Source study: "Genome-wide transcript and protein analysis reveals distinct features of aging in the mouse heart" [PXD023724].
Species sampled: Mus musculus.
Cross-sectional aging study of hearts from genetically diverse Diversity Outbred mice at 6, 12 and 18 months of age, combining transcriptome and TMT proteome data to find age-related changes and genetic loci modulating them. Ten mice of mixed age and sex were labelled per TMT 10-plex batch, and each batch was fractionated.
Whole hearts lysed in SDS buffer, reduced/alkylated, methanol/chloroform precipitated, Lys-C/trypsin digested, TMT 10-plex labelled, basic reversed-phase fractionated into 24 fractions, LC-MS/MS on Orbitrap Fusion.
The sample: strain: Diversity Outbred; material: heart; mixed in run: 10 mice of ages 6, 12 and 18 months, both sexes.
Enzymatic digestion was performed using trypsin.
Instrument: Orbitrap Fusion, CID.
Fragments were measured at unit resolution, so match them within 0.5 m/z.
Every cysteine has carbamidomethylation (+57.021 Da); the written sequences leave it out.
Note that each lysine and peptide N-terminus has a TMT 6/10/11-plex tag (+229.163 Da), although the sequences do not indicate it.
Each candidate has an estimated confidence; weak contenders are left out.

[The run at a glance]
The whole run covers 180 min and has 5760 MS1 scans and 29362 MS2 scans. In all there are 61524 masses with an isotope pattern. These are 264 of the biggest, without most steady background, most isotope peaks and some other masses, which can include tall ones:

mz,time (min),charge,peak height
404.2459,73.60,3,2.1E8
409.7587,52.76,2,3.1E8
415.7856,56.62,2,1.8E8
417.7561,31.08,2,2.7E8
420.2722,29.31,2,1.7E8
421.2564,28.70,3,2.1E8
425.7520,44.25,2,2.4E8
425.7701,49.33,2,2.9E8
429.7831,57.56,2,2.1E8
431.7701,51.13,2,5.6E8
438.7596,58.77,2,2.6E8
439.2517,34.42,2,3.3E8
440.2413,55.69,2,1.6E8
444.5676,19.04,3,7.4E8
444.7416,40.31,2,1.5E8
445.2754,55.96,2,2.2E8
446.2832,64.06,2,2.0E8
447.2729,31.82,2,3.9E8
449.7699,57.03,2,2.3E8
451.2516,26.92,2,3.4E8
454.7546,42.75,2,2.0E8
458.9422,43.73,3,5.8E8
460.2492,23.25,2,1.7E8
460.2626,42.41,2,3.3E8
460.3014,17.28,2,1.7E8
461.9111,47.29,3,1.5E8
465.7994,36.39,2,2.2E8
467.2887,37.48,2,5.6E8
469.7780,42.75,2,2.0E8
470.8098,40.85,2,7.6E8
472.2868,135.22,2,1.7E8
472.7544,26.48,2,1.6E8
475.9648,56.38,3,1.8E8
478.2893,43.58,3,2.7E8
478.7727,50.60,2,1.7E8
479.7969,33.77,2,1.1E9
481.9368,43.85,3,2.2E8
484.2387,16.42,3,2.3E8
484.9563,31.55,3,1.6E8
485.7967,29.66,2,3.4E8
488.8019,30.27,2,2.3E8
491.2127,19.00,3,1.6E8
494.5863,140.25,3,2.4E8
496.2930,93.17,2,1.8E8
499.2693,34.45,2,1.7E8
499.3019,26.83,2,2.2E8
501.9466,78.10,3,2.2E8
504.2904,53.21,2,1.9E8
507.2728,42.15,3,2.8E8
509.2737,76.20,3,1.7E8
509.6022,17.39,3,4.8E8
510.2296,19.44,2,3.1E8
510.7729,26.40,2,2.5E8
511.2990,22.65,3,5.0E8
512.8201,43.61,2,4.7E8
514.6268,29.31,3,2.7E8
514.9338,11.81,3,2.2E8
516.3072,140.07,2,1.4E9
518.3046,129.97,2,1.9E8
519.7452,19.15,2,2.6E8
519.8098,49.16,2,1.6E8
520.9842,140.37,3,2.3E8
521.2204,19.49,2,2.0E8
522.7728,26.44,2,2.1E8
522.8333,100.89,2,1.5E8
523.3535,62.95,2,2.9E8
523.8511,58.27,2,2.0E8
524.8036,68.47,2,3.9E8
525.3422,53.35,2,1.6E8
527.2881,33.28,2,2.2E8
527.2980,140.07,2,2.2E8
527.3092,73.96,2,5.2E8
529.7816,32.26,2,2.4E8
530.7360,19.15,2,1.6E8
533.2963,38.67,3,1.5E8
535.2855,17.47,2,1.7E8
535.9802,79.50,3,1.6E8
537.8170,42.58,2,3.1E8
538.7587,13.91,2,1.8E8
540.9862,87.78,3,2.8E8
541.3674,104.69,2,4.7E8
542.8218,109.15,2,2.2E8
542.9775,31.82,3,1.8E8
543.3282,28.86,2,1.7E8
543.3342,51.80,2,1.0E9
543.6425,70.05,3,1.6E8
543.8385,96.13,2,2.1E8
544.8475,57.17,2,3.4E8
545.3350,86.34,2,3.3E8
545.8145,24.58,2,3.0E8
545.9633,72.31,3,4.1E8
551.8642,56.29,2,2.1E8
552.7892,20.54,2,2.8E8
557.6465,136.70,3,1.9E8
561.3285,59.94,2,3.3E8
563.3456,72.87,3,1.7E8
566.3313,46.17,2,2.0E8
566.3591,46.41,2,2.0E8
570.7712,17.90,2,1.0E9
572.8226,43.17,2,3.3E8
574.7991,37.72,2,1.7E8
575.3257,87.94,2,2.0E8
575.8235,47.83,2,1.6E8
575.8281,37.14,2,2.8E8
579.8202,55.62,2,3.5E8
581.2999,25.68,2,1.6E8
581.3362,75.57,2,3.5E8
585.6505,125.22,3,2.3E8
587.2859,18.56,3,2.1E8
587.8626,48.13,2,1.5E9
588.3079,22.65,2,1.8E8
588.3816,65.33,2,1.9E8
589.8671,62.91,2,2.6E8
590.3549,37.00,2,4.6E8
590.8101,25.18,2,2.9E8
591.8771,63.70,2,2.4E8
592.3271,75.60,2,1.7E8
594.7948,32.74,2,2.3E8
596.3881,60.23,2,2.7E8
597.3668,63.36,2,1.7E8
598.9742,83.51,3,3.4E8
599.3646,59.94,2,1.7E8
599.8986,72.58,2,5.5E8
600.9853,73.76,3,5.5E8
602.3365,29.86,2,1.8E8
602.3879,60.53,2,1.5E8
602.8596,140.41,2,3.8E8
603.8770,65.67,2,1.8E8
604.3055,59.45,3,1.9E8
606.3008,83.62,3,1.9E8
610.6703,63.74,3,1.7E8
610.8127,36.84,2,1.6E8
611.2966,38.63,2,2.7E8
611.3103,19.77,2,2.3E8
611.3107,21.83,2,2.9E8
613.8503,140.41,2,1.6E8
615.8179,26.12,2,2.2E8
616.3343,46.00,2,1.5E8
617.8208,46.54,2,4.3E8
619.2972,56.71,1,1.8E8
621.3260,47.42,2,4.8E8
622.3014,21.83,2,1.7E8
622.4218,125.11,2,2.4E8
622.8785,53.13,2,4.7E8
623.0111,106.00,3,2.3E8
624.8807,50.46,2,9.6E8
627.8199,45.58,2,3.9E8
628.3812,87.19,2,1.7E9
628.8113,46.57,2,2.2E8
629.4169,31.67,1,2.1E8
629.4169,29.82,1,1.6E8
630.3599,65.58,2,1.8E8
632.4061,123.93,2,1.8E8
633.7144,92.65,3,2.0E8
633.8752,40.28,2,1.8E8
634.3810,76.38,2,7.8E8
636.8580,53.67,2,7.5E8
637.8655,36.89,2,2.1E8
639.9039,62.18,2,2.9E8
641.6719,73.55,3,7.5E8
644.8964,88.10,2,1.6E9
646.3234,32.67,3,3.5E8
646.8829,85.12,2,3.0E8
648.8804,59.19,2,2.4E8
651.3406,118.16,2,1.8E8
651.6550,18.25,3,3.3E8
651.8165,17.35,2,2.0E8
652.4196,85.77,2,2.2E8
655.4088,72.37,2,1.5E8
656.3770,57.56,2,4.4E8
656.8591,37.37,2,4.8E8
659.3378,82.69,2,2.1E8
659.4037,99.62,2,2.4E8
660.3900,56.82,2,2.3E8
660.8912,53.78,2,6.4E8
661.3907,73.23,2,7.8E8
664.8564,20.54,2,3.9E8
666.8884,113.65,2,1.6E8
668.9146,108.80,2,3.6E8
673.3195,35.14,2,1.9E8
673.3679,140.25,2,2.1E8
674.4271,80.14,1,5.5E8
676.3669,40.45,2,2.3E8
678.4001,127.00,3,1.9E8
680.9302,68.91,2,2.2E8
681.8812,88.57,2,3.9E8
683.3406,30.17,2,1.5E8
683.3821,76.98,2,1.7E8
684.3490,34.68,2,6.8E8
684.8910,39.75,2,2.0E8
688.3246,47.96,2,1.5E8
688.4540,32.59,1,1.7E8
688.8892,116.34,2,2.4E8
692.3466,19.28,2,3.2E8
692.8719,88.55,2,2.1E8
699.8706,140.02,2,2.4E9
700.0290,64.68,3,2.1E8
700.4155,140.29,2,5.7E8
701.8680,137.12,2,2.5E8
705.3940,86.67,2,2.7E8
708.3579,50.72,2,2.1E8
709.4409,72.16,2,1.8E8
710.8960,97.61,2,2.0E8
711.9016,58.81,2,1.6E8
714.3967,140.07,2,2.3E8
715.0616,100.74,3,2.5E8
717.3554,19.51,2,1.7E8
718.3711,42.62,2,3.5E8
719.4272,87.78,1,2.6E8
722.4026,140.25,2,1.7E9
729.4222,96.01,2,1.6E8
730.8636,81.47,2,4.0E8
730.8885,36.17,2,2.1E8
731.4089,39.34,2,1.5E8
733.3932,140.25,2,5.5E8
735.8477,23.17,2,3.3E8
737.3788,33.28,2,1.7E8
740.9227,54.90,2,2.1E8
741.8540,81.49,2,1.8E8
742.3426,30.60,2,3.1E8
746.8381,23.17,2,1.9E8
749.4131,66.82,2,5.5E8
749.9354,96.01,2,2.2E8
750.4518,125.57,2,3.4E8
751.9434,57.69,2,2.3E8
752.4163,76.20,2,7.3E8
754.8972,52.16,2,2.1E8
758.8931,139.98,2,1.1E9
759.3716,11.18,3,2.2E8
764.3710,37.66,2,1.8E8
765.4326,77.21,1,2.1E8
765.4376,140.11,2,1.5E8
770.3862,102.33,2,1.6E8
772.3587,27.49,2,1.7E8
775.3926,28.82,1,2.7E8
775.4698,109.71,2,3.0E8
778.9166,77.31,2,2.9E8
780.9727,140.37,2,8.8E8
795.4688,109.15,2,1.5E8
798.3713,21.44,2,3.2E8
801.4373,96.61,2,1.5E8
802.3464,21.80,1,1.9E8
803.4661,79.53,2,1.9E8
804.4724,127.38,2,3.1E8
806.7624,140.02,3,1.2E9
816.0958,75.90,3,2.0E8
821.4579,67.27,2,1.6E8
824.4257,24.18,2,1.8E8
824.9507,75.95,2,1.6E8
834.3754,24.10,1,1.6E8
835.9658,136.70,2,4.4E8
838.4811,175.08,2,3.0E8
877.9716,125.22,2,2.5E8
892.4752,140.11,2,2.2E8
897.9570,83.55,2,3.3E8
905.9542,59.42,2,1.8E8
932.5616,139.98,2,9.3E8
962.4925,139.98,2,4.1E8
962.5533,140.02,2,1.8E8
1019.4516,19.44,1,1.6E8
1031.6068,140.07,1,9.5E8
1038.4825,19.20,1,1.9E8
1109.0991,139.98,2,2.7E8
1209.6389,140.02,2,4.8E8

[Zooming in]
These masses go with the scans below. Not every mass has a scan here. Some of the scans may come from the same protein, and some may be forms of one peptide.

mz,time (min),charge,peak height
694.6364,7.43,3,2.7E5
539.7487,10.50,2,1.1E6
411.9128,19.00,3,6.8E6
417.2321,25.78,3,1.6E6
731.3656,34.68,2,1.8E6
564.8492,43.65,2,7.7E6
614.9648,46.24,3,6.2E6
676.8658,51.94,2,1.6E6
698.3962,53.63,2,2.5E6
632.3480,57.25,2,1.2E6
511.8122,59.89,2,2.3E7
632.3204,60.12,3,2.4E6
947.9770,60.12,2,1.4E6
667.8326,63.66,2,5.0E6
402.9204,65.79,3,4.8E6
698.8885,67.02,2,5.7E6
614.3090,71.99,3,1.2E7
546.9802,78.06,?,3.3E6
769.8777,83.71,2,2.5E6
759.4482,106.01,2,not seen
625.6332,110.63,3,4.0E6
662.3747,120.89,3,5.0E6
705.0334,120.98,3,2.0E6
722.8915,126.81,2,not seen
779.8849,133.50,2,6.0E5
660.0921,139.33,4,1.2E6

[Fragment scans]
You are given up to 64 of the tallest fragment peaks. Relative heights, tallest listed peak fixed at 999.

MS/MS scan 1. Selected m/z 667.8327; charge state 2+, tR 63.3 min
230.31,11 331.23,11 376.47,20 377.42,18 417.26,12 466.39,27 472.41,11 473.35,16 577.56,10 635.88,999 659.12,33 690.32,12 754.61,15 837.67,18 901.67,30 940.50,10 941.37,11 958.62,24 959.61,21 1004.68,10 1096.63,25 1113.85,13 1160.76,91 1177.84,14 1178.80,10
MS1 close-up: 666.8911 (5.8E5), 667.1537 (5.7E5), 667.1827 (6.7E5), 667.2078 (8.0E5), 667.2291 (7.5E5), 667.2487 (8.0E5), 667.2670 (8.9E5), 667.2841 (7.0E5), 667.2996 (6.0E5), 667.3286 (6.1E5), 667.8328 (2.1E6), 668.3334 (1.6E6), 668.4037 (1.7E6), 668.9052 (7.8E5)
Putative peptide: TYM(ox)LFGSDR (90%)
Labelled peaks:
466.39 → a2
659.12 → prec-H2O^2
754.61 → b4
901.67 → b5
958.62 → b6
1160.76 → b8

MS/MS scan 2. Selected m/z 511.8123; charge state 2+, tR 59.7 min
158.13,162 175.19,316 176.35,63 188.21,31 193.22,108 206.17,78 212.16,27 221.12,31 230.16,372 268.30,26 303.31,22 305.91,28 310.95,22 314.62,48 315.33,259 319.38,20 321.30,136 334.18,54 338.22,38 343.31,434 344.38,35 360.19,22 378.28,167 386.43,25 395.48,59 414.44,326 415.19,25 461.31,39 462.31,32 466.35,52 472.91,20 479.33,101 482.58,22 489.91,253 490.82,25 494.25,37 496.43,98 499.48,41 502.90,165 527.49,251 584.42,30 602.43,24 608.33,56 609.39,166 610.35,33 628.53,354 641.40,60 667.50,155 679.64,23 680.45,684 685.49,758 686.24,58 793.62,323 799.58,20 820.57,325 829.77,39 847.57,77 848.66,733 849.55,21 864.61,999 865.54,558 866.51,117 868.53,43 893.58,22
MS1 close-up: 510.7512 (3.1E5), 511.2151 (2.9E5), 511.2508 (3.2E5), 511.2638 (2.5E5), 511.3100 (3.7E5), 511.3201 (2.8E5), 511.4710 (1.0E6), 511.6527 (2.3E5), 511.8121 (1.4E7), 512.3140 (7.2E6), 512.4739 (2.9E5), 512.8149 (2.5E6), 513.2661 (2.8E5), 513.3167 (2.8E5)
Putative peptide: LALTGYR (99%)
Labelled peaks:
158.13 → y1-NH3
175.19 → y1
315.33 → a1
321.30 → y2-NH3
338.22 → y2
343.31 → b1
378.28 → y3-NH3
386.43 → a2
414.44 → b2
479.33 → y4-NH3
496.43 → y4
499.48 → a3
502.90 → prec-H2O^2
527.49 → b3
609.39 → y5
610.35 → y5+i
628.53 → b4
667.50 → b5-H2O
680.45 → y6
685.49 → b5
848.66 → b6
849.55 → b6+i

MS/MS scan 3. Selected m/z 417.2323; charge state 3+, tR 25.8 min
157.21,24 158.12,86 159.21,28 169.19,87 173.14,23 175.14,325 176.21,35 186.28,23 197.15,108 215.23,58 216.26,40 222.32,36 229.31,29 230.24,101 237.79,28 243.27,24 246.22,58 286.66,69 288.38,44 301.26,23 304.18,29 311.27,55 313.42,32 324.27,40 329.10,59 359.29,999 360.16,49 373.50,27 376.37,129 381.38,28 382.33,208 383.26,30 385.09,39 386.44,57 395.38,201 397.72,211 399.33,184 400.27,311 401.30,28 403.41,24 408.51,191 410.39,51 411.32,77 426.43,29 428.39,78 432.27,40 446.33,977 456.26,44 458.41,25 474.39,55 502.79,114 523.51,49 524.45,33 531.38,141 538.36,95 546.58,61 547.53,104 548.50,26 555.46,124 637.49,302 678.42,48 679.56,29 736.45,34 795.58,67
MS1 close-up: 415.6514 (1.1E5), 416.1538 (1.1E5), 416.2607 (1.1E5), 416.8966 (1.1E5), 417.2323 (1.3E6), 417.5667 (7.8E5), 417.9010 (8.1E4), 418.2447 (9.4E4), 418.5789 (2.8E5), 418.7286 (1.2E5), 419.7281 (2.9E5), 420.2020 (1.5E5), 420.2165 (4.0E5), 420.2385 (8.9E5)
Putative peptide: GREFGN(deam)LAR (99%)
Labelled peaks:
158.12 → y1-NH3
175.14 → y1
237.79 → y4^2
246.22 → y2
359.29 → y3
395.38 → y7-H2O^2
446.33 → b6^2
474.39 → y4
502.79 → b7^2
531.38 → y5
538.36 → b8^2
555.46 → b3-NH3
678.42 → y6

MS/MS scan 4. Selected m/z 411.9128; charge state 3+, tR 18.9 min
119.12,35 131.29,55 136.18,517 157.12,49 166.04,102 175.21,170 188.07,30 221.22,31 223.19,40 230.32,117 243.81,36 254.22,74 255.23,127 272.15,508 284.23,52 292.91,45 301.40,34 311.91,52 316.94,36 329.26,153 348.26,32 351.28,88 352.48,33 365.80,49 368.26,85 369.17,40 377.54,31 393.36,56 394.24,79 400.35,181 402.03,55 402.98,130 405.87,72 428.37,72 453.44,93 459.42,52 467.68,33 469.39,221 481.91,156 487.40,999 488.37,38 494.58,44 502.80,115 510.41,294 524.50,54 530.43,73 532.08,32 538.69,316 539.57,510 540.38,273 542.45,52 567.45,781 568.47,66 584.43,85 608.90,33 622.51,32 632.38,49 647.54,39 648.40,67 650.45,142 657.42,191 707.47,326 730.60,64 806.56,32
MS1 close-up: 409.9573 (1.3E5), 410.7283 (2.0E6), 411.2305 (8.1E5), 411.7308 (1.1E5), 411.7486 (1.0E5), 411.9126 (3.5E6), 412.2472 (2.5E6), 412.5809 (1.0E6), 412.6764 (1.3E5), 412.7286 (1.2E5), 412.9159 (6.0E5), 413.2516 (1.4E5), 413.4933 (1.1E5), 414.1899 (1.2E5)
Putative peptide: VASYGVRPR (99%)
Labelled peaks:
136.18 → Y immonium
175.21 → y1
254.22 → y2-H2O
255.23 → y2-NH3
272.15 → y2
292.91 → y5^2
301.40 → a1
329.26 → b1
400.35 → b2
428.37 → y3
453.44 → y8^2
459.42 → a3
469.39 → b3-H2O
481.91 → b7^2
487.40 → b3
488.37 → b3+i
510.41 → y4-NH3
530.43 → b8^2
567.45 → y5-NH3
568.47 → y5-NH3+i
584.43 → y5
632.38 → b4-H2O
650.45 → b4
707.47 → b5
806.56 → b6

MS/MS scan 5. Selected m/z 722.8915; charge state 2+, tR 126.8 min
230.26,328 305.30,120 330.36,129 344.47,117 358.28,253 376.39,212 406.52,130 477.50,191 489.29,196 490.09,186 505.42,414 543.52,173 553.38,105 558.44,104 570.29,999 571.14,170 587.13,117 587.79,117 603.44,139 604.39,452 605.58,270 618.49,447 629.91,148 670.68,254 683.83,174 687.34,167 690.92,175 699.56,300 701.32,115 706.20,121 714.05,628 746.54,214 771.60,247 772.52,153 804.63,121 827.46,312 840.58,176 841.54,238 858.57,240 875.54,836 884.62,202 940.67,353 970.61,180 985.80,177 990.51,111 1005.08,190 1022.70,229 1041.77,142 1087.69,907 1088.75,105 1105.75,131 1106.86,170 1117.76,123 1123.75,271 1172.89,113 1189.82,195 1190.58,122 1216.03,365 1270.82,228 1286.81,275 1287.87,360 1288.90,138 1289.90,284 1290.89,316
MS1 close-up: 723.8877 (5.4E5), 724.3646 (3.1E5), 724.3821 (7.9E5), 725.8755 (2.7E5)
Putative peptide: QFIQEFTFR (99%)
Labelled peaks:
305.30 → y2-NH3
330.36 → a1
358.28 → b1
477.50 → a2
505.42 → b2
553.38 → y4-NH3
570.29 → y4
571.14 → y4+i
618.49 → b3
699.56 → y5
714.05 → prec-H2O^2
746.54 → b4
827.46 → y6
858.57 → b5-NH3
875.54 → b5
940.67 → y7
1022.70 → b6
1087.69 → y8
1088.75 → y8+i
1105.75 → b7-H2O
1123.75 → b7
1270.82 → b8

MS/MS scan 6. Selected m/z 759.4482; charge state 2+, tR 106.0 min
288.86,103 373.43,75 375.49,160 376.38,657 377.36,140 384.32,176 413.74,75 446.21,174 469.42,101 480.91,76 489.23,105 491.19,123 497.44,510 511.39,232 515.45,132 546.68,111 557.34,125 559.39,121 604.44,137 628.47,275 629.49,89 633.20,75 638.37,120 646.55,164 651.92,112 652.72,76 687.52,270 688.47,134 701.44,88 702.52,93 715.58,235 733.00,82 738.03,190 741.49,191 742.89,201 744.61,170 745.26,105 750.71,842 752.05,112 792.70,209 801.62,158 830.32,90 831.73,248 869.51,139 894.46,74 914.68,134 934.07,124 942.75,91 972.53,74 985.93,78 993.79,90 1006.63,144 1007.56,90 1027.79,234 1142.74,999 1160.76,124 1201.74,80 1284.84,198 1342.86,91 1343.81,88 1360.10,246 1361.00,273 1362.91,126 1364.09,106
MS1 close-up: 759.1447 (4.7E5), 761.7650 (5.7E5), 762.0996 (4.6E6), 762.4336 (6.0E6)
Putative peptide: SEIQNLLDK (99%)
Labelled peaks:
376.38 → y1
377.36 → y1+i
446.21 → b2
491.19 → y2
559.39 → b3
604.44 → y3
687.52 → b4
688.47 → b4+i
750.71 → prec-H2O^2
801.62 → b5
831.73 → y5
914.68 → b6
942.75 → y6-NH3
1027.79 → b7
1142.74 → b8
1201.74 → y8

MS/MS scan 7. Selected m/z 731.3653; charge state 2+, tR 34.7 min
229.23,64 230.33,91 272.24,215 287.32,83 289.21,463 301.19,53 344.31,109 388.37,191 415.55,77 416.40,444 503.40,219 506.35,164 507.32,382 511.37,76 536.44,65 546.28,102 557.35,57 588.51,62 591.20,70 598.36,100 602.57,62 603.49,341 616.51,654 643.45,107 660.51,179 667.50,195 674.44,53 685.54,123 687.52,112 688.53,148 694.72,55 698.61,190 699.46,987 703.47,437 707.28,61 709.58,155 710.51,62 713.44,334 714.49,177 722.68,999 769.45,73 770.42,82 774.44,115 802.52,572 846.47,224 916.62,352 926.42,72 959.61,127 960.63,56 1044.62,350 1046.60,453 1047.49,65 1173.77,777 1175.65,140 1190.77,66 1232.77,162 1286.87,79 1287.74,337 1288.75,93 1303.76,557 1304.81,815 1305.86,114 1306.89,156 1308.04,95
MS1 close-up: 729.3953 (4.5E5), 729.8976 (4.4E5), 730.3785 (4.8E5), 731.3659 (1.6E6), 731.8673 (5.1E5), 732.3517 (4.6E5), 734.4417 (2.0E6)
Putative peptide: GESLWNQENR (99%)
Labelled peaks:
272.24 → y2-NH3
287.32 → b1
289.21 → y2
388.37 → a2
416.40 → b2
503.40 → b3
546.28 → y4
598.36 → b4-H2O
616.51 → b4
643.45 → y5-NH3
660.51 → y5
722.68 → prec-H2O^2
802.52 → b5
846.47 → y6
916.62 → b6
959.61 → y7
960.63 → y7+i
1044.62 → b7
1046.60 → y8
1047.49 → y8+i
1173.77 → b8
1175.65 → y9
1287.74 → b9
1288.75 → b9+i

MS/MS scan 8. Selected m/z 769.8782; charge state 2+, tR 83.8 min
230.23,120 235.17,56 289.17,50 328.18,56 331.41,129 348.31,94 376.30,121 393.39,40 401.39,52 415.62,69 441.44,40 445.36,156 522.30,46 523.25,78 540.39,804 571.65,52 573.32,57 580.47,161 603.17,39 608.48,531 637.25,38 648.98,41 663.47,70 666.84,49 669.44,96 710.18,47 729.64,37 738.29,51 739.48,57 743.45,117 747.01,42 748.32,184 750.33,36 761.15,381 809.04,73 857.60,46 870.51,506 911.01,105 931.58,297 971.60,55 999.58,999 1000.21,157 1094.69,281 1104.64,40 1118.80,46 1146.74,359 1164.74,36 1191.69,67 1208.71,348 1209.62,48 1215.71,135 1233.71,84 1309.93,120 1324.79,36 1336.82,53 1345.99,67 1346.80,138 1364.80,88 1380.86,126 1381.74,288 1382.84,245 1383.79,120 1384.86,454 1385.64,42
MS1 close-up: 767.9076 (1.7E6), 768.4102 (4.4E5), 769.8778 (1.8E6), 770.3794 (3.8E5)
Putative peptide: TNYYVEFSMR (99%)
Labelled peaks:
289.17 → y2-NH3
331.41 → b1
376.30 → y3-NH3
393.39 → y3
445.36 → b2
522.30 → y4-H2O
540.39 → y4
580.47 → a3
608.48 → b3
669.44 → y5
743.45 → a4
761.15 → prec-H2O^2
870.51 → b5
931.58 → y7
971.60 → a6
999.58 → b6
1094.69 → y8
1118.80 → a7
1146.74 → b7
1191.69 → y9-NH3
1208.71 → y9
1209.62 → y9+i
1215.71 → b8-H2O
1233.71 → b8
1336.82 → a9
1346.80 → b9-H2O
1364.80 → b9

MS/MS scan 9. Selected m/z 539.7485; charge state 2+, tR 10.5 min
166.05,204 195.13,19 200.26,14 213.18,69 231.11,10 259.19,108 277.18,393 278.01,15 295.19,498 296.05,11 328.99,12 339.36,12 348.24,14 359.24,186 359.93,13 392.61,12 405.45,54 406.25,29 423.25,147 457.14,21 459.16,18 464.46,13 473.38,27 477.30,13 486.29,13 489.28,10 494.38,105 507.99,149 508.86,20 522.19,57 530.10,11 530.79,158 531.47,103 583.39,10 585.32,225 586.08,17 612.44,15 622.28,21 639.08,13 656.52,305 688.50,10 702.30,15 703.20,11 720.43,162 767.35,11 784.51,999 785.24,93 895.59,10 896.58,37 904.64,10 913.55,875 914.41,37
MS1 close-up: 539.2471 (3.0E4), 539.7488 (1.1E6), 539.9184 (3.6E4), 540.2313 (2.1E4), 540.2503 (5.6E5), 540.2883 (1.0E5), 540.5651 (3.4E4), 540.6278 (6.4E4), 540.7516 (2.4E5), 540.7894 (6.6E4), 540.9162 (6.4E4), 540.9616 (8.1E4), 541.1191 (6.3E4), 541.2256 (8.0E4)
Putative peptide: EPEAQEM(ox) (99%)
Labelled peaks:
166.05 → y1
277.18 → y2-H2O
295.19 → y2
359.24 → b1
423.25 → y3
494.38 → y4
530.79 → prec-H2O^2
585.32 → b3
656.52 → b4
720.43 → y6
784.51 → b5
896.58 → b6-NH3
913.55 → b6
914.41 → b6+i

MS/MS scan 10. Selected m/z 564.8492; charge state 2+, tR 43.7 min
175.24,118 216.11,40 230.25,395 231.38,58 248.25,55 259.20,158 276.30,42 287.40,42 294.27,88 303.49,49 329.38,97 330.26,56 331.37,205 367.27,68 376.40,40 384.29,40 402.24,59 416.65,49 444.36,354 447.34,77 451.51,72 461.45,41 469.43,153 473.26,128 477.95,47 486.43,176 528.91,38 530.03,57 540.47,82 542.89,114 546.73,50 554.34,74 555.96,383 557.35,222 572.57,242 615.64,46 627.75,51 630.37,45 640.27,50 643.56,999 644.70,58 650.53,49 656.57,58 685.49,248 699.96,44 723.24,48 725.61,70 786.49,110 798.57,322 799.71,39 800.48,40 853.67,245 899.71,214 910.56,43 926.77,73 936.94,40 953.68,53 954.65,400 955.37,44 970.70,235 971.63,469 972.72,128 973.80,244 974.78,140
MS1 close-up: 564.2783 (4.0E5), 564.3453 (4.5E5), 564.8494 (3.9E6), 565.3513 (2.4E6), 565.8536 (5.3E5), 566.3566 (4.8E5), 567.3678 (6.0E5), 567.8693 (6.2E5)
Putative peptide: TLQAPLTR (98%)
Labelled peaks:
175.24 → y1
259.20 → y2-NH3
276.30 → y2
331.37 → b1
444.36 → b2
469.43 → y4-NH3
486.43 → y4
540.47 → y5-NH3
555.96 → prec-H2O^2
557.35 → y5
572.57 → b3
643.56 → b4
644.70 → b4+i
685.49 → y6
798.57 → y7
799.71 → y7+i
853.67 → b6
954.65 → b7

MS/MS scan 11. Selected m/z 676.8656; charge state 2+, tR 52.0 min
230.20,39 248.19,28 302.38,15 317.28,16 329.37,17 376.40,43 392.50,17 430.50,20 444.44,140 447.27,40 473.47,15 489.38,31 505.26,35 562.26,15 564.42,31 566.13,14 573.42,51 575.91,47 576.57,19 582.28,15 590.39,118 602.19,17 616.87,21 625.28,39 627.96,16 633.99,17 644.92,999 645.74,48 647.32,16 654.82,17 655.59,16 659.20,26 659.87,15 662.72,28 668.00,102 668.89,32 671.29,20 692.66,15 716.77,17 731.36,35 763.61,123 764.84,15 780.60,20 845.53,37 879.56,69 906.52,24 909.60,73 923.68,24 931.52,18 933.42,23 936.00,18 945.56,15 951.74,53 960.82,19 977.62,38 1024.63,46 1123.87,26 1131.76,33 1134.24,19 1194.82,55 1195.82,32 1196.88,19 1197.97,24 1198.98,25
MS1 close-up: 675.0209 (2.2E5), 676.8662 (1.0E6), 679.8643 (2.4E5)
Putative peptide: VDEWM(ox)AK (98%)
Labelled peaks:
376.40 → y1
444.44 → b2
573.42 → b3
668.00 → prec-H2O^2
763.61 → y4-NH3
906.52 → b5
909.60 → y5
977.62 → b6
1024.63 → y6

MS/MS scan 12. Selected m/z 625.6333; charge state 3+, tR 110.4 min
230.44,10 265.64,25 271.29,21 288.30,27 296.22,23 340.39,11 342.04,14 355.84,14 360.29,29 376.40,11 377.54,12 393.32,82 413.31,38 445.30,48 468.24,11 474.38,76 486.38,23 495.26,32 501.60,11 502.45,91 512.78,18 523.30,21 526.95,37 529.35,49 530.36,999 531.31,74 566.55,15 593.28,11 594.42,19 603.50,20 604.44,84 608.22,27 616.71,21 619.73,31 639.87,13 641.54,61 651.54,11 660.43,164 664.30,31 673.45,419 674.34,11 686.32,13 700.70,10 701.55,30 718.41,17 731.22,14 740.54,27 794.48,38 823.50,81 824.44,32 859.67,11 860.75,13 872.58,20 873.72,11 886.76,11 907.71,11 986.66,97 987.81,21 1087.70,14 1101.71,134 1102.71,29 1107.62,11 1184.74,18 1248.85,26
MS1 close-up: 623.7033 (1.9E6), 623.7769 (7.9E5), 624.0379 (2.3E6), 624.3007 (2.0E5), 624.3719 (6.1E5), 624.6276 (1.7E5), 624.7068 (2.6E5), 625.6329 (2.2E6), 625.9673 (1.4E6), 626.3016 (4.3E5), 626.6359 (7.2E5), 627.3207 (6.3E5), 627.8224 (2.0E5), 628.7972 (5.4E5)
Putative peptide: YHPM(ox)DYYWWLR (99%)
Labelled peaks:
265.64 → b2^2
271.29 → y2-NH3
288.30 → y2
393.32 → b1
445.30 → b5^2
474.38 → y3
502.45 → a2
526.95 → b6^2
530.36 → b2
531.31 → b2+i
619.73 → prec-H2O^3
660.43 → y4
673.45 → y9^2
701.55 → b8^2
794.48 → b9^2
823.50 → y5
824.44 → y5+i
986.66 → y6
987.81 → y6+i
1101.71 → y7
1102.71 → y7+i

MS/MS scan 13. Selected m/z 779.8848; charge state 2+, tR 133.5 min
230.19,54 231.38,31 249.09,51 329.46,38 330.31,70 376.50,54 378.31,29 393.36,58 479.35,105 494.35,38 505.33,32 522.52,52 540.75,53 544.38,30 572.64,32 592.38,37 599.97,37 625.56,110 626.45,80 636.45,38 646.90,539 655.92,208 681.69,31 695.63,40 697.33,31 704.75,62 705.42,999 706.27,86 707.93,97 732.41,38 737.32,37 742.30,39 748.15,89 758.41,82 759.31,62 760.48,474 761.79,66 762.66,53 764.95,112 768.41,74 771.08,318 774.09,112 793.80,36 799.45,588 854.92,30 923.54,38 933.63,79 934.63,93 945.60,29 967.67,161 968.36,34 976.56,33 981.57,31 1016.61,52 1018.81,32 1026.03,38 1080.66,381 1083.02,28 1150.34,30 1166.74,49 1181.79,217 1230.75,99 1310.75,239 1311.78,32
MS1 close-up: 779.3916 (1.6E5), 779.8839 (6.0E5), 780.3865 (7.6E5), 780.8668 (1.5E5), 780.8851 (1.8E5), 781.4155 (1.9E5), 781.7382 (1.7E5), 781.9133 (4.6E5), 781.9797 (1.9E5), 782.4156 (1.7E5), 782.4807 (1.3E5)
Putative peptide: YEGGYPALTEVM (99%)
Labelled peaks:
249.09 → y2
378.31 → y3
393.36 → b1
479.35 → y4
494.35 → a2
592.38 → y5
636.45 → b4
760.48 → y7
771.08 → prec-H2O^2
799.45 → b5
923.54 → y8
967.67 → b7
1080.66 → b8
1166.74 → y11
1181.79 → b9
1310.75 → b10
1311.78 → b10+i

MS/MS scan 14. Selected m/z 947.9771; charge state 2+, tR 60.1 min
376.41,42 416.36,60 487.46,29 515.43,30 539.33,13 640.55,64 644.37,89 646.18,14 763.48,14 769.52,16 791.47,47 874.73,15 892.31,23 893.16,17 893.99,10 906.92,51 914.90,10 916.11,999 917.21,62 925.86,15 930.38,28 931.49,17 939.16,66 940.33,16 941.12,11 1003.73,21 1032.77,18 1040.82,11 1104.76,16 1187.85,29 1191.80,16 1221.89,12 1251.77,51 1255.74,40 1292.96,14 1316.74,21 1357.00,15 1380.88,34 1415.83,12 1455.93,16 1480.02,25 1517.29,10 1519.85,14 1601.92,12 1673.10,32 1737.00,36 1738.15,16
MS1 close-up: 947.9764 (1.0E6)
Putative peptide: GEVEFTSM(ox)ETYK (99%)
Labelled peaks:
376.41 → y1
416.36 → b2
487.46 → a3
515.43 → b3
640.55 → y3
644.37 → b4
769.52 → y4
791.47 → b5
916.11 → y5
917.21 → y5+i
939.16 → prec-H2O^2
1003.73 → y6
1251.77 → y8
1255.74 → b9
1380.88 → y9
1480.02 → y10
1519.85 → b11

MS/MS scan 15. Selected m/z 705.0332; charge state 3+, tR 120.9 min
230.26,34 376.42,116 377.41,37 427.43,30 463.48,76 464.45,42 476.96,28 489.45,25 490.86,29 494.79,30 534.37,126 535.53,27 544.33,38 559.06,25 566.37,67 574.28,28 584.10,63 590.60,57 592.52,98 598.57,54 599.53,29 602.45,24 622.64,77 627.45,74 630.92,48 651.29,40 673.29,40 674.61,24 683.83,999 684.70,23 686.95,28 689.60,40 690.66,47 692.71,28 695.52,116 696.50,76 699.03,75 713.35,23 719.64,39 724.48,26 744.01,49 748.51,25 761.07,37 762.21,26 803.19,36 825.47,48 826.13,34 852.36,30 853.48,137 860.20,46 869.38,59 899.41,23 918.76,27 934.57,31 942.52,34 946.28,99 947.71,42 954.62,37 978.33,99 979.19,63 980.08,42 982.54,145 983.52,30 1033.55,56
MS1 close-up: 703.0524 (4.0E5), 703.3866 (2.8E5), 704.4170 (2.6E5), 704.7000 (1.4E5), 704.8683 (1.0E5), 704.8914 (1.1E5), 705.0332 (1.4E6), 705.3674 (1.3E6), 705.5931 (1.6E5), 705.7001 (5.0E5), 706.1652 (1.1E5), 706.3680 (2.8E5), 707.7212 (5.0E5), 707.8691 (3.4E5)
Putative peptide: no confident match

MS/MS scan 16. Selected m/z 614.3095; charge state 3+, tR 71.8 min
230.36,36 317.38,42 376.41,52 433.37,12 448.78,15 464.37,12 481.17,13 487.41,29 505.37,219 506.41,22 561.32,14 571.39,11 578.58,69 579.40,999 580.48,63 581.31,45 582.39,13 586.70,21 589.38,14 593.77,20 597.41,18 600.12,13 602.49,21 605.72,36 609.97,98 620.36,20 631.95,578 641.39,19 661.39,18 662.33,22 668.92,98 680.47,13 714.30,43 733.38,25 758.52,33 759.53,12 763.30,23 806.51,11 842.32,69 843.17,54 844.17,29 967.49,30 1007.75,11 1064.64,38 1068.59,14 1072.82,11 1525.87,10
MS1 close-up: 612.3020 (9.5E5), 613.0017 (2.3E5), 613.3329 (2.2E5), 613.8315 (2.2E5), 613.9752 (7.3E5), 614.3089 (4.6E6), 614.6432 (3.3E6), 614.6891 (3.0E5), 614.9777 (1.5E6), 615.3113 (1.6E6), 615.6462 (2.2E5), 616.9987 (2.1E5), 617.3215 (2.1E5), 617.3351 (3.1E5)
Putative peptide: SFDTPPPPMDEK and a sodium ion in place of a proton (+21.982 Da), position not fixed by the fragments (90%)
Labelled peaks:
317.38 → b1
376.41 → y1
464.37 → b2
487.41 → y2-H2O
505.37 → y2
506.41 → y2+i
579.40 → b3
580.48 → b3+i
631.95 → y9^2
662.33 → b4-H2O
668.92 → b10^2
680.47 → b4
733.38 → b11^2
763.30 → y11^2
967.49 → y6
1064.64 → y7

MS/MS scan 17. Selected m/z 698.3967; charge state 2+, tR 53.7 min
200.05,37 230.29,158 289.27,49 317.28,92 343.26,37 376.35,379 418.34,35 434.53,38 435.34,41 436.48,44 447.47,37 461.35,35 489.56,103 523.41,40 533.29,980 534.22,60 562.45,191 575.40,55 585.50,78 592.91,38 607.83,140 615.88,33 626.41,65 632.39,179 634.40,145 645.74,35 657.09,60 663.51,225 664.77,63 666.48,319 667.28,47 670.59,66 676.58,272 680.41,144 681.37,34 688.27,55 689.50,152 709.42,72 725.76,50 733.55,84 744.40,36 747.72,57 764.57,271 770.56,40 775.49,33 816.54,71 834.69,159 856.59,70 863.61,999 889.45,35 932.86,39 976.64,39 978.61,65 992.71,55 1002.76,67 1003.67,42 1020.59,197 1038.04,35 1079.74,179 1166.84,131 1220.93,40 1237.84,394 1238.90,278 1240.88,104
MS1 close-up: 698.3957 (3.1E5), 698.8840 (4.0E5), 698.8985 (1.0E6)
Putative peptide: STDVTTWK (99%)
Labelled peaks:
289.27 → a1
317.28 → b1
376.35 → y1
418.34 → b2
533.29 → b3
534.22 → b3+i
562.45 → y2
632.39 → b4
663.51 → y3
689.50 → prec-H2O^2
733.55 → b5
764.57 → y4
816.54 → b6-H2O
834.69 → b6
863.61 → y5
978.61 → y6
1020.59 → b7
1079.74 → y7

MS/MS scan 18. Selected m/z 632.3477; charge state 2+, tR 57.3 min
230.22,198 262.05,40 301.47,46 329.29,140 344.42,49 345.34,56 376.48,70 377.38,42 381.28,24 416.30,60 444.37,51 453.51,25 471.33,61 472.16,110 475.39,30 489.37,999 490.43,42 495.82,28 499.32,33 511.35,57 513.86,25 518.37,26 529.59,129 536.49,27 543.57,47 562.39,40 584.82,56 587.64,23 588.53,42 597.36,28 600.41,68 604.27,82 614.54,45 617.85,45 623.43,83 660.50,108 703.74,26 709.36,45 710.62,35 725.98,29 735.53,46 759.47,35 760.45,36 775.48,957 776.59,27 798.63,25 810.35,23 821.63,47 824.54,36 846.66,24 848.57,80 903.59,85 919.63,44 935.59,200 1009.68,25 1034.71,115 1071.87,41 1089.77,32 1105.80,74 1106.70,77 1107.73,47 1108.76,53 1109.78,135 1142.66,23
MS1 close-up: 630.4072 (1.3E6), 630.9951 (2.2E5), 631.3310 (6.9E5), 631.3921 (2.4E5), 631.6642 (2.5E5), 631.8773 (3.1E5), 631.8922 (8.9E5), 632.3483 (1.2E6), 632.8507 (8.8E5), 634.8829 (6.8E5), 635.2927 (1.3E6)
Putative peptide: VSLMDQSVR (99%)
Labelled peaks:
329.29 → b1
416.30 → b2
471.33 → y4-H2O
489.37 → y4
490.43 → y4+i
511.35 → b3-H2O
529.59 → b3
604.27 → y5
623.43 → prec-H2O^2
660.50 → b4
735.53 → y6
775.48 → b5
776.59 → b5+i
848.57 → y7
903.59 → b6
935.59 → y8
1089.77 → b8

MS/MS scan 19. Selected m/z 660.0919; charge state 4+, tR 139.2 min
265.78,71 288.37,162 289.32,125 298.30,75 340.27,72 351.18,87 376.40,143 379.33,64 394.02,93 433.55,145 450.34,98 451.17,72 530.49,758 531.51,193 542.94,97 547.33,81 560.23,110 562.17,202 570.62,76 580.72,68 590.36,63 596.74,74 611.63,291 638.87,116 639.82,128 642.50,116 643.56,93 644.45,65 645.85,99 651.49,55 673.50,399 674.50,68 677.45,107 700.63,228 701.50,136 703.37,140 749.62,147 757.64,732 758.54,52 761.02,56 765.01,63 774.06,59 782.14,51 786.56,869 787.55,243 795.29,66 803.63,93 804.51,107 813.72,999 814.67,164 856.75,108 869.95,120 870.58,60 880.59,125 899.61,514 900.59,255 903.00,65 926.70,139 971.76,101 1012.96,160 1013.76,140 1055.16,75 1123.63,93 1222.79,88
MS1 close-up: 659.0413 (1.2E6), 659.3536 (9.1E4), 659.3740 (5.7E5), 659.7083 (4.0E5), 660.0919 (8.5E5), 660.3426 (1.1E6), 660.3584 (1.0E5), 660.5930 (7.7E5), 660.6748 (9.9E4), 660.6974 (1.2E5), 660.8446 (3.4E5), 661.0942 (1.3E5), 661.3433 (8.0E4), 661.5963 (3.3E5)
Putative peptide: SGLGELILPENEPGSSIM(ox)PGK + a calcium ion in place of two protons (+37.947 Da) (site open) (75%); alternatively SGLGELILPENEP(ox)GSSIMPGK and a calcium ion in place of two protons (+37.947 Da), position not fixed by the fragments (15%)
Labelled peaks for the leading candidate:
265.78 → y3^2
376.40 → y1
394.02 → b6^2
433.55 → y2
530.49 → y3
531.51 → y3+i
673.50 → b5
674.50 → b5+i
677.45 → y4
700.63 → y11^2
765.01 → y12^2
786.56 → b6
787.55 → b6+i
804.51 → y13-H2O^2
813.72 → y13^2
869.95 → y14^2
899.61 → b7
900.59 → b7+i
926.70 → y15^2

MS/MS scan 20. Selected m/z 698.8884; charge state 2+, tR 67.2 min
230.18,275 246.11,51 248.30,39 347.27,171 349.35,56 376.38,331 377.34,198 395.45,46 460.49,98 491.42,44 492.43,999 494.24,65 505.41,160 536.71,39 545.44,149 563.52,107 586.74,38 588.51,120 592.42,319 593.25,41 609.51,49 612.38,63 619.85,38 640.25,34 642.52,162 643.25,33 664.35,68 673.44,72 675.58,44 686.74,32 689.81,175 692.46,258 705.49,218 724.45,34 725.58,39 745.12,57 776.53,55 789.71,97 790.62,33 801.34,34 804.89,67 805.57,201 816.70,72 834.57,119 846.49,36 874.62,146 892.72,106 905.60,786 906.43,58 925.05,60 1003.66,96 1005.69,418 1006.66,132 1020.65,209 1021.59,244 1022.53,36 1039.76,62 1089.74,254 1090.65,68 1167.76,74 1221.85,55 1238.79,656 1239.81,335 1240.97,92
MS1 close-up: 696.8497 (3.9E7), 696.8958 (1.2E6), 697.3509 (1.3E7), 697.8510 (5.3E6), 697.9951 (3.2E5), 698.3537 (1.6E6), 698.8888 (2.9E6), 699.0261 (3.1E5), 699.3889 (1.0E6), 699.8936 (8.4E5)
Putative peptide: FDAELSEK (99%)
Labelled peaks:
349.35 → a1
376.38 → y1
377.34 → b1
492.43 → b2
505.41 → y2
545.44 → b3-H2O
563.52 → b3
592.42 → y3
593.25 → y3+i
689.81 → prec-H2O^2
692.46 → b4
705.49 → y4
805.57 → b5
816.70 → y5-H2O
834.57 → y5
874.62 → b6-H2O
905.60 → y6
906.43 → y6+i
1003.66 → y7-NH3 or b7-H2O
1020.65 → y7
1021.59 → b7
1022.53 → b7+i

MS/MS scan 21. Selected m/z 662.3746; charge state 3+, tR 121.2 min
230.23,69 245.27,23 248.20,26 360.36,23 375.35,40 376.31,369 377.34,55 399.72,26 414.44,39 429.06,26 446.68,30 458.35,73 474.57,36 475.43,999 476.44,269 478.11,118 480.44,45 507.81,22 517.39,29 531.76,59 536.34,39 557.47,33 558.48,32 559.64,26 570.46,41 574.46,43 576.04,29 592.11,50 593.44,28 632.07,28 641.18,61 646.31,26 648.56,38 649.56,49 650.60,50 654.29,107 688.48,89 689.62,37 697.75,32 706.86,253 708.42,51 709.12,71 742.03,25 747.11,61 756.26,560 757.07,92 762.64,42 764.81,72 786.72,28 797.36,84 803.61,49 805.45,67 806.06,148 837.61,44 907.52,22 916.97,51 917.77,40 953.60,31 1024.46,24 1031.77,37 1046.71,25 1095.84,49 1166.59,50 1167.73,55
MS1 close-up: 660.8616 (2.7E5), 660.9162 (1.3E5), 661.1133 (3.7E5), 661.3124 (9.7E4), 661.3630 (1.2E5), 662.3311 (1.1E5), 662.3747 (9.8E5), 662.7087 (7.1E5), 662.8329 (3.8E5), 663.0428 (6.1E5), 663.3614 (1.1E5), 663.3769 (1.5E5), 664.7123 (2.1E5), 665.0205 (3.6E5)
Putative peptide: LHN(deam)M(ox)IVDLDNVVK (95%)
Labelled peaks:
376.31 → y1
377.34 → y1+i
475.43 → y2
476.44 → y2+i
478.11 → b6^2
480.44 → b2
574.46 → y3
592.11 → b8^2
649.56 → b9^2
688.48 → y4
689.62 → y4+i
706.86 → b10^2
756.26 → b11^2
797.36 → b12-NH3^2
803.61 → y5
805.45 → b12^2
1031.77 → y7

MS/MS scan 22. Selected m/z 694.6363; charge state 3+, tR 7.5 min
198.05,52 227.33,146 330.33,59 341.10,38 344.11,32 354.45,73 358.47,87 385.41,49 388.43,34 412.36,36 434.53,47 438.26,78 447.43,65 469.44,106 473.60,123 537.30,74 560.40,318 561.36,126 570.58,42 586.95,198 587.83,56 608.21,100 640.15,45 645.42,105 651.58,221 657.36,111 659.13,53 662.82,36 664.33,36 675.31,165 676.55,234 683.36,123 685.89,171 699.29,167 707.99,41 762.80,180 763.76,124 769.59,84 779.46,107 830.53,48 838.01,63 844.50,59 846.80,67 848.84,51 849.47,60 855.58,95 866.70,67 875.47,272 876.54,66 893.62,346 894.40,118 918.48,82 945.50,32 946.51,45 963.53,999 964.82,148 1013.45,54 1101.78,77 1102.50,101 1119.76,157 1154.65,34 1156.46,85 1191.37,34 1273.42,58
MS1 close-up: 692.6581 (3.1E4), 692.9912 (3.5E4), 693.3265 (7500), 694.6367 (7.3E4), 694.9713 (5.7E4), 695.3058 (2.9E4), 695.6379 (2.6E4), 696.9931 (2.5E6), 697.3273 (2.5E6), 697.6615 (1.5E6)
Putative peptide: ENSDSSNPENQNM(ox)NTR (99%)
Labelled peaks:
447.43 → y7^2
473.60 → b2
537.30 → y4
560.40 → y9^2 or b3
651.58 → y5
675.31 → b4
779.46 → y6
838.01 → b13-H2O^2
849.47 → b6
875.47 → y7-H2O
893.62 → y7
963.53 → b7
1101.78 → y9-H2O
1119.76 → y9

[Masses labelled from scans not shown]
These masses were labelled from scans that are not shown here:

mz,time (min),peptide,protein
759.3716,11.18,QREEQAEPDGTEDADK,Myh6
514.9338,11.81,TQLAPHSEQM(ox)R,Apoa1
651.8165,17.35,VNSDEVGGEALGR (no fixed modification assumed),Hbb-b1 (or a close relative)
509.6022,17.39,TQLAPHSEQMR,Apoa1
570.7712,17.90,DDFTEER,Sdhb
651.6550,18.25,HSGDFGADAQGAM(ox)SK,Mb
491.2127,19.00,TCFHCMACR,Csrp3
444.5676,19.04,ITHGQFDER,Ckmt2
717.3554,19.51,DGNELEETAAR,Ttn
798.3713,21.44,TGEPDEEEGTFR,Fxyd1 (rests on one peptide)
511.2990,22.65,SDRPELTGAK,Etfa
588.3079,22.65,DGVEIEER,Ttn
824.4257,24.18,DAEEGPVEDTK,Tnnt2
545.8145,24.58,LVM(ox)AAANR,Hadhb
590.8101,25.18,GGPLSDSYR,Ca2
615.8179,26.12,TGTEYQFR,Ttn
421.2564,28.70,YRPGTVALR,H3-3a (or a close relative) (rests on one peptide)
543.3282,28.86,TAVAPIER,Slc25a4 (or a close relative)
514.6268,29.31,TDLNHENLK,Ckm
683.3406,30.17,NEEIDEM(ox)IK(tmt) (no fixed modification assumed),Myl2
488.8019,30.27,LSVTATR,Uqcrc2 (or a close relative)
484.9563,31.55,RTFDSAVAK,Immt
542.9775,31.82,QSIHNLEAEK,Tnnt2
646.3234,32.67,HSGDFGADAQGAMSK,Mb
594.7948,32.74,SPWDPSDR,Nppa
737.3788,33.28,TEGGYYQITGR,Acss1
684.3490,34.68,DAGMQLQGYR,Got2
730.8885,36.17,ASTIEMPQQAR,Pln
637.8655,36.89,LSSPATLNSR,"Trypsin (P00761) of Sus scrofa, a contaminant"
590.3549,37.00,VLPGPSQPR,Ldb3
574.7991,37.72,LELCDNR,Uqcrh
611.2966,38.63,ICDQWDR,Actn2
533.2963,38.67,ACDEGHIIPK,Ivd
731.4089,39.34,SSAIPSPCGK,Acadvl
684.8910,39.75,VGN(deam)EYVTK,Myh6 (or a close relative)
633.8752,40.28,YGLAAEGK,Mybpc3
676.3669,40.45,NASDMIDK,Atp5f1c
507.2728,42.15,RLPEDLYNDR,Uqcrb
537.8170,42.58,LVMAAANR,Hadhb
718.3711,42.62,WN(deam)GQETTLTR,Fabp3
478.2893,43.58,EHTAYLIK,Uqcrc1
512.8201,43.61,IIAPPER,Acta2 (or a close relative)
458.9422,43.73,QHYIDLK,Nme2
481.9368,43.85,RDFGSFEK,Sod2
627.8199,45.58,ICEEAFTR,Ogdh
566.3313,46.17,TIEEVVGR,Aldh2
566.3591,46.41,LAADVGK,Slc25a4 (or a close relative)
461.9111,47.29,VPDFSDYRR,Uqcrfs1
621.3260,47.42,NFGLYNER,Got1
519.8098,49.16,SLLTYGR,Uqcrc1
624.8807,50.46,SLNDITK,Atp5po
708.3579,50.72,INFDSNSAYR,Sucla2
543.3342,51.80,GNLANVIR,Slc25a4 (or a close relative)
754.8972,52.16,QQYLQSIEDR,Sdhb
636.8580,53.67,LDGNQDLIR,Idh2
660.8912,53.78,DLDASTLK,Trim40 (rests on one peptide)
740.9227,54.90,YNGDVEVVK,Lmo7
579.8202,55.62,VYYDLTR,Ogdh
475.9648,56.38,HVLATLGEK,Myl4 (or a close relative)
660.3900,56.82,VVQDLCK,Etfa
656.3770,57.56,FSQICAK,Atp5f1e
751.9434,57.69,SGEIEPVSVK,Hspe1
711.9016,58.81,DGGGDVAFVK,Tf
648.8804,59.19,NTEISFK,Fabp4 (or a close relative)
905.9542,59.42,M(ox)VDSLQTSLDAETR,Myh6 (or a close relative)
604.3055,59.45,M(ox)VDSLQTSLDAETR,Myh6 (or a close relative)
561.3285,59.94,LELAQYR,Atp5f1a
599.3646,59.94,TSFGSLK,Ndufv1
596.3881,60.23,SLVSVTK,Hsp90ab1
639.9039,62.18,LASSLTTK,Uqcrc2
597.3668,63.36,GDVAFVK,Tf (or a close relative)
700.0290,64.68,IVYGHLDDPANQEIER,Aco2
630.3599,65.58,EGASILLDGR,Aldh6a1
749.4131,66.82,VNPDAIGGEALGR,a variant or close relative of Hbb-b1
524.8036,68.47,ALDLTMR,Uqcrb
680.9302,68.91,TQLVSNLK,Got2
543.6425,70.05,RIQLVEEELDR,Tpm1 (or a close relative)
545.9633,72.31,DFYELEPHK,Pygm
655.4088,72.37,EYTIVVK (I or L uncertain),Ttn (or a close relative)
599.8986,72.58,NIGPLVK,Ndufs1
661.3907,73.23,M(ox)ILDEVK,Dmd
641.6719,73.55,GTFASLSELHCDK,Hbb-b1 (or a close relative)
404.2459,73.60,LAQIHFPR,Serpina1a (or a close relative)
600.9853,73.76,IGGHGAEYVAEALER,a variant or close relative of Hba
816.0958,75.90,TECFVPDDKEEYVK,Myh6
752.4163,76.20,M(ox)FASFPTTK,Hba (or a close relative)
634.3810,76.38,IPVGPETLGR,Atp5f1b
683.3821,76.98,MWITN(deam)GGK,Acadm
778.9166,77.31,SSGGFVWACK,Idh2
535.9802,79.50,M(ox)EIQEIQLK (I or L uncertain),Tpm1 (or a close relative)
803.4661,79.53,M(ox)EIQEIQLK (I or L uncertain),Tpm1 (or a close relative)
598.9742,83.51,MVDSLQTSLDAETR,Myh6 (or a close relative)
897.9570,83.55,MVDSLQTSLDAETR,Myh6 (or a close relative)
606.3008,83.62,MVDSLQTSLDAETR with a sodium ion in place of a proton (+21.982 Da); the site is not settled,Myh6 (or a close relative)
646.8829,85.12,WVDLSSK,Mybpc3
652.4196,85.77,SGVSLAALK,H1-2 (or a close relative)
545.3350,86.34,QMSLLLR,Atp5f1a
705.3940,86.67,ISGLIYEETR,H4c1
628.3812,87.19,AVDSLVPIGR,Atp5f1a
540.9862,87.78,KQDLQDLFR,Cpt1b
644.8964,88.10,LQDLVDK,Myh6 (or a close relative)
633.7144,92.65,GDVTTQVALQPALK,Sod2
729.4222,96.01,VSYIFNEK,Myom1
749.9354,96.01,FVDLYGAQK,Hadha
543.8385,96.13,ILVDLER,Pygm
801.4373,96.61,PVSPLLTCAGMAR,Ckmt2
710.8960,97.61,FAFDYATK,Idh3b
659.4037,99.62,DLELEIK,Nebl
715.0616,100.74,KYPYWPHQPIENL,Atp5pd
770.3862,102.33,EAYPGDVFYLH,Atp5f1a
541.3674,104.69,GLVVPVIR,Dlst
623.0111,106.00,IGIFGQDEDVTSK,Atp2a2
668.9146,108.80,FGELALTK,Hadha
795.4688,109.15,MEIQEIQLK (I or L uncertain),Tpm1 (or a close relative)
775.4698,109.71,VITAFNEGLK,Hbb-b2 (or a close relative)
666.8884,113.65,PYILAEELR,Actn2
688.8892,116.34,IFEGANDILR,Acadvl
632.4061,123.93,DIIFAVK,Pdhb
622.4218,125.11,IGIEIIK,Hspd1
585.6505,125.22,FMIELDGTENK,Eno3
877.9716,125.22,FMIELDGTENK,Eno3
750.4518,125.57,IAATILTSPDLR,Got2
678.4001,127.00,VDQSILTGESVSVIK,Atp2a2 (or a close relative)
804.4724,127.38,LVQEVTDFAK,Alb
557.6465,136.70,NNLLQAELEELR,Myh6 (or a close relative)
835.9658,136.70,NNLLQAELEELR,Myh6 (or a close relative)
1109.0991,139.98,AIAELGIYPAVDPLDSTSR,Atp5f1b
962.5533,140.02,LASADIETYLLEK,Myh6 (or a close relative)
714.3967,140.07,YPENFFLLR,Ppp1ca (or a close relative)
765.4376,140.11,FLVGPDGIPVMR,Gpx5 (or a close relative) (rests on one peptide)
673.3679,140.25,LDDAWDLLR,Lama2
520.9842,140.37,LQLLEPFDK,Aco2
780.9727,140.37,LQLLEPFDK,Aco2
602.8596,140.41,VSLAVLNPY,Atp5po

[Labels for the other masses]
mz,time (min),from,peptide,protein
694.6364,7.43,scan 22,ENSDSSNPENQNM(ox)NTR,Ppp1r3a
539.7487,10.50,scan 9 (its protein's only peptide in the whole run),EPEAQEM(ox),Septin9 (rests on one peptide)
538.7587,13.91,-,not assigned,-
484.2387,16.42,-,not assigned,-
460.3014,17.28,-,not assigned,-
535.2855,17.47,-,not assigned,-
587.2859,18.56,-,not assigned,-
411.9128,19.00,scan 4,VASYGVRPR,Complement C2 (B8JJN0)
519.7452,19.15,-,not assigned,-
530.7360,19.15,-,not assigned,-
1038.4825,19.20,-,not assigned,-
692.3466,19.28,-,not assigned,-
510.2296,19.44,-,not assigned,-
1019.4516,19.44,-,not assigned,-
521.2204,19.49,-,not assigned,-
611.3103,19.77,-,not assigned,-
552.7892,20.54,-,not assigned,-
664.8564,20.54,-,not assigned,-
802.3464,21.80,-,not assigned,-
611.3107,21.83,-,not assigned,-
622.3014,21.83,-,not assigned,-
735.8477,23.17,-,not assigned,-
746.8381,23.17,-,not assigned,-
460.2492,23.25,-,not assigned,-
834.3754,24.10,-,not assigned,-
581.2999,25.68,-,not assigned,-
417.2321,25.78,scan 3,GREFGN(deam)LAR,Uqcrq
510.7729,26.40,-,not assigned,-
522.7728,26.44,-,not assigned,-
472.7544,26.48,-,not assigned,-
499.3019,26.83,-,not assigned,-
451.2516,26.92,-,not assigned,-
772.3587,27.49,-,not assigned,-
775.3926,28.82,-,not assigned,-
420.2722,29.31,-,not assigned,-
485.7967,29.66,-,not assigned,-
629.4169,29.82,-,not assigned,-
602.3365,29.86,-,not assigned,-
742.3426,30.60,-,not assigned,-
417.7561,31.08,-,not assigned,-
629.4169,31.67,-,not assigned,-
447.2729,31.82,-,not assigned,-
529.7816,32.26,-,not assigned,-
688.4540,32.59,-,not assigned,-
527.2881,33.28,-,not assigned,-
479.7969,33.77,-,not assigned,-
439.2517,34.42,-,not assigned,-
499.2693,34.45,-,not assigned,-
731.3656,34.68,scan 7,GESLWNQENR,Pgam2
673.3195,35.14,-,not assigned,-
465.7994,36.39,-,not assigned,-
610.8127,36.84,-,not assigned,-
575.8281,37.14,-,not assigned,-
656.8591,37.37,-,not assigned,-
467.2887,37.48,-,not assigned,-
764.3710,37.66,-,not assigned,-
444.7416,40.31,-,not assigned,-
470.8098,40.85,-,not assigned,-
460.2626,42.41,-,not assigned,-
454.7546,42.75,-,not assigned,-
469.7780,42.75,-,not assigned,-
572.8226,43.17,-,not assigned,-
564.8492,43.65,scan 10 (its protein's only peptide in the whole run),TLQAPLTR,Hscb (rests on one peptide)
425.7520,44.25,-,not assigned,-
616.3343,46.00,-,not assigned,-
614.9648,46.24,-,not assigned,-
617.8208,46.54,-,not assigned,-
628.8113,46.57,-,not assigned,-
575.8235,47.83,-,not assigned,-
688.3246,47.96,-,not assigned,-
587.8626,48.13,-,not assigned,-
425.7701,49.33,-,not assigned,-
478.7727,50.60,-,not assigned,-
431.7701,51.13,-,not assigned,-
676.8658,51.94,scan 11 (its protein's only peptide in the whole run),VDEWM(ox)AK,Eri3 (rests on one peptide)
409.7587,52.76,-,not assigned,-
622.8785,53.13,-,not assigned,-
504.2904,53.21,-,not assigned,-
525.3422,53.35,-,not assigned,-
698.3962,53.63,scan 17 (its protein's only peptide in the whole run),STDVTTWK,Itih3 (rests on one peptide)
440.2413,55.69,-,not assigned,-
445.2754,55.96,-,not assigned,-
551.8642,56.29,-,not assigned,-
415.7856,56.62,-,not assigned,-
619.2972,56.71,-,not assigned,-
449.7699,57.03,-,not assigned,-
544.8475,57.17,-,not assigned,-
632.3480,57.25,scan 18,VSLMDQSVR,Speg
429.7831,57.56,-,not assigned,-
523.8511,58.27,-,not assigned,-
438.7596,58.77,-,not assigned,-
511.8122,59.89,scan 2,LALTGYR,Hibch
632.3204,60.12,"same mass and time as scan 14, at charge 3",GEVEFTSM(ox)ETYK,Bdh1
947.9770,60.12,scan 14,GEVEFTSM(ox)ETYK,Bdh1
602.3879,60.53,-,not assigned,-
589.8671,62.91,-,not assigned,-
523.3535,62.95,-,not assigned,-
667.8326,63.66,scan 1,TYM(ox)LFGSDR,Gstk1
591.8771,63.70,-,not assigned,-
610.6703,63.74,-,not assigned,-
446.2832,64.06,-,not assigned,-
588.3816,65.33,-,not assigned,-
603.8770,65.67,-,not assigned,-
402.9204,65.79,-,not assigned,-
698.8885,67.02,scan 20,FDAELSEK,Pgam2
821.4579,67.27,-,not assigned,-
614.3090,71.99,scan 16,"SFDTPPPPMDEK and a sodium ion in place of a proton (+21.982 Da), position not fixed by the fragments",Pgam2
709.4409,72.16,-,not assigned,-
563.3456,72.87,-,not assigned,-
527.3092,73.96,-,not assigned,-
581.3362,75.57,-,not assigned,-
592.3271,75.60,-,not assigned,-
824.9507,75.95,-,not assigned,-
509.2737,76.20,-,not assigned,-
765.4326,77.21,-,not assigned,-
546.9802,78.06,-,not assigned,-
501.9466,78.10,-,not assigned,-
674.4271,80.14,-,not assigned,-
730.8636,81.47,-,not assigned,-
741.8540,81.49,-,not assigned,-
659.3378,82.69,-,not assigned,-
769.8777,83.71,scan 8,TNYYVEFSMR,Hrg
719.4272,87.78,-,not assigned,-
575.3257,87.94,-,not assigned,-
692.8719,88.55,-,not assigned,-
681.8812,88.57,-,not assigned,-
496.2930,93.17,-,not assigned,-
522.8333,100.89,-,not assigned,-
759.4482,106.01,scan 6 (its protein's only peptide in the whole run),SEIQNLLDK,Ccdc186 (rests on one peptide)
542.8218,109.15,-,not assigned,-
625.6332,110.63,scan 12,YHPM(ox)DYYWWLR,Bdh1
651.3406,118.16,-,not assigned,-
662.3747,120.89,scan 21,LHN(deam)M(ox)IVDLDNVVK,Immt
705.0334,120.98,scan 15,not assigned,-
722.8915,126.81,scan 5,QFIQEFTFR,Trappc8
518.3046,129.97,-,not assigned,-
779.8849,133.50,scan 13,YEGGYPALTEVM,Nipsnap2
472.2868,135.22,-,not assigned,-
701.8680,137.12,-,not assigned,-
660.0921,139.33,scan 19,"SGLGELILPENEPGSSIM(ox)PGK and a calcium ion in place of two protons (+37.947 Da), position not fixed by the fragments (site uncertain)",Fh
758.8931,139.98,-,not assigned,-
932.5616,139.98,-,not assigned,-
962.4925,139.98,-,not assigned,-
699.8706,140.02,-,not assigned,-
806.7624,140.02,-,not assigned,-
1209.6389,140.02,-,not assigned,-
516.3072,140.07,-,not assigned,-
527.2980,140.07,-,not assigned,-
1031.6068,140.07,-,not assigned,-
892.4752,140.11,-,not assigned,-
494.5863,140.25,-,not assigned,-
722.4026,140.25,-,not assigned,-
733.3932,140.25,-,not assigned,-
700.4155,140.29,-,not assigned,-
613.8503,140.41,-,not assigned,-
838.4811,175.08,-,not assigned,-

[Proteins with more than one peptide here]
- Scans 7, 16 and 20: 3 peptides of Phosphoglycerate mutase 2 (Pgam2, O70250). These scans cover residues 12-21, 26-33 and 118-129 of its 253 residues.
- Scans 12 and 14: 2 peptides of D-beta-hydroxybutyrate dehydrogenase, mitochondrial (Bdh1, Q80XN0). These scans cover residues 151-162 and 315-325 of its 343 residues.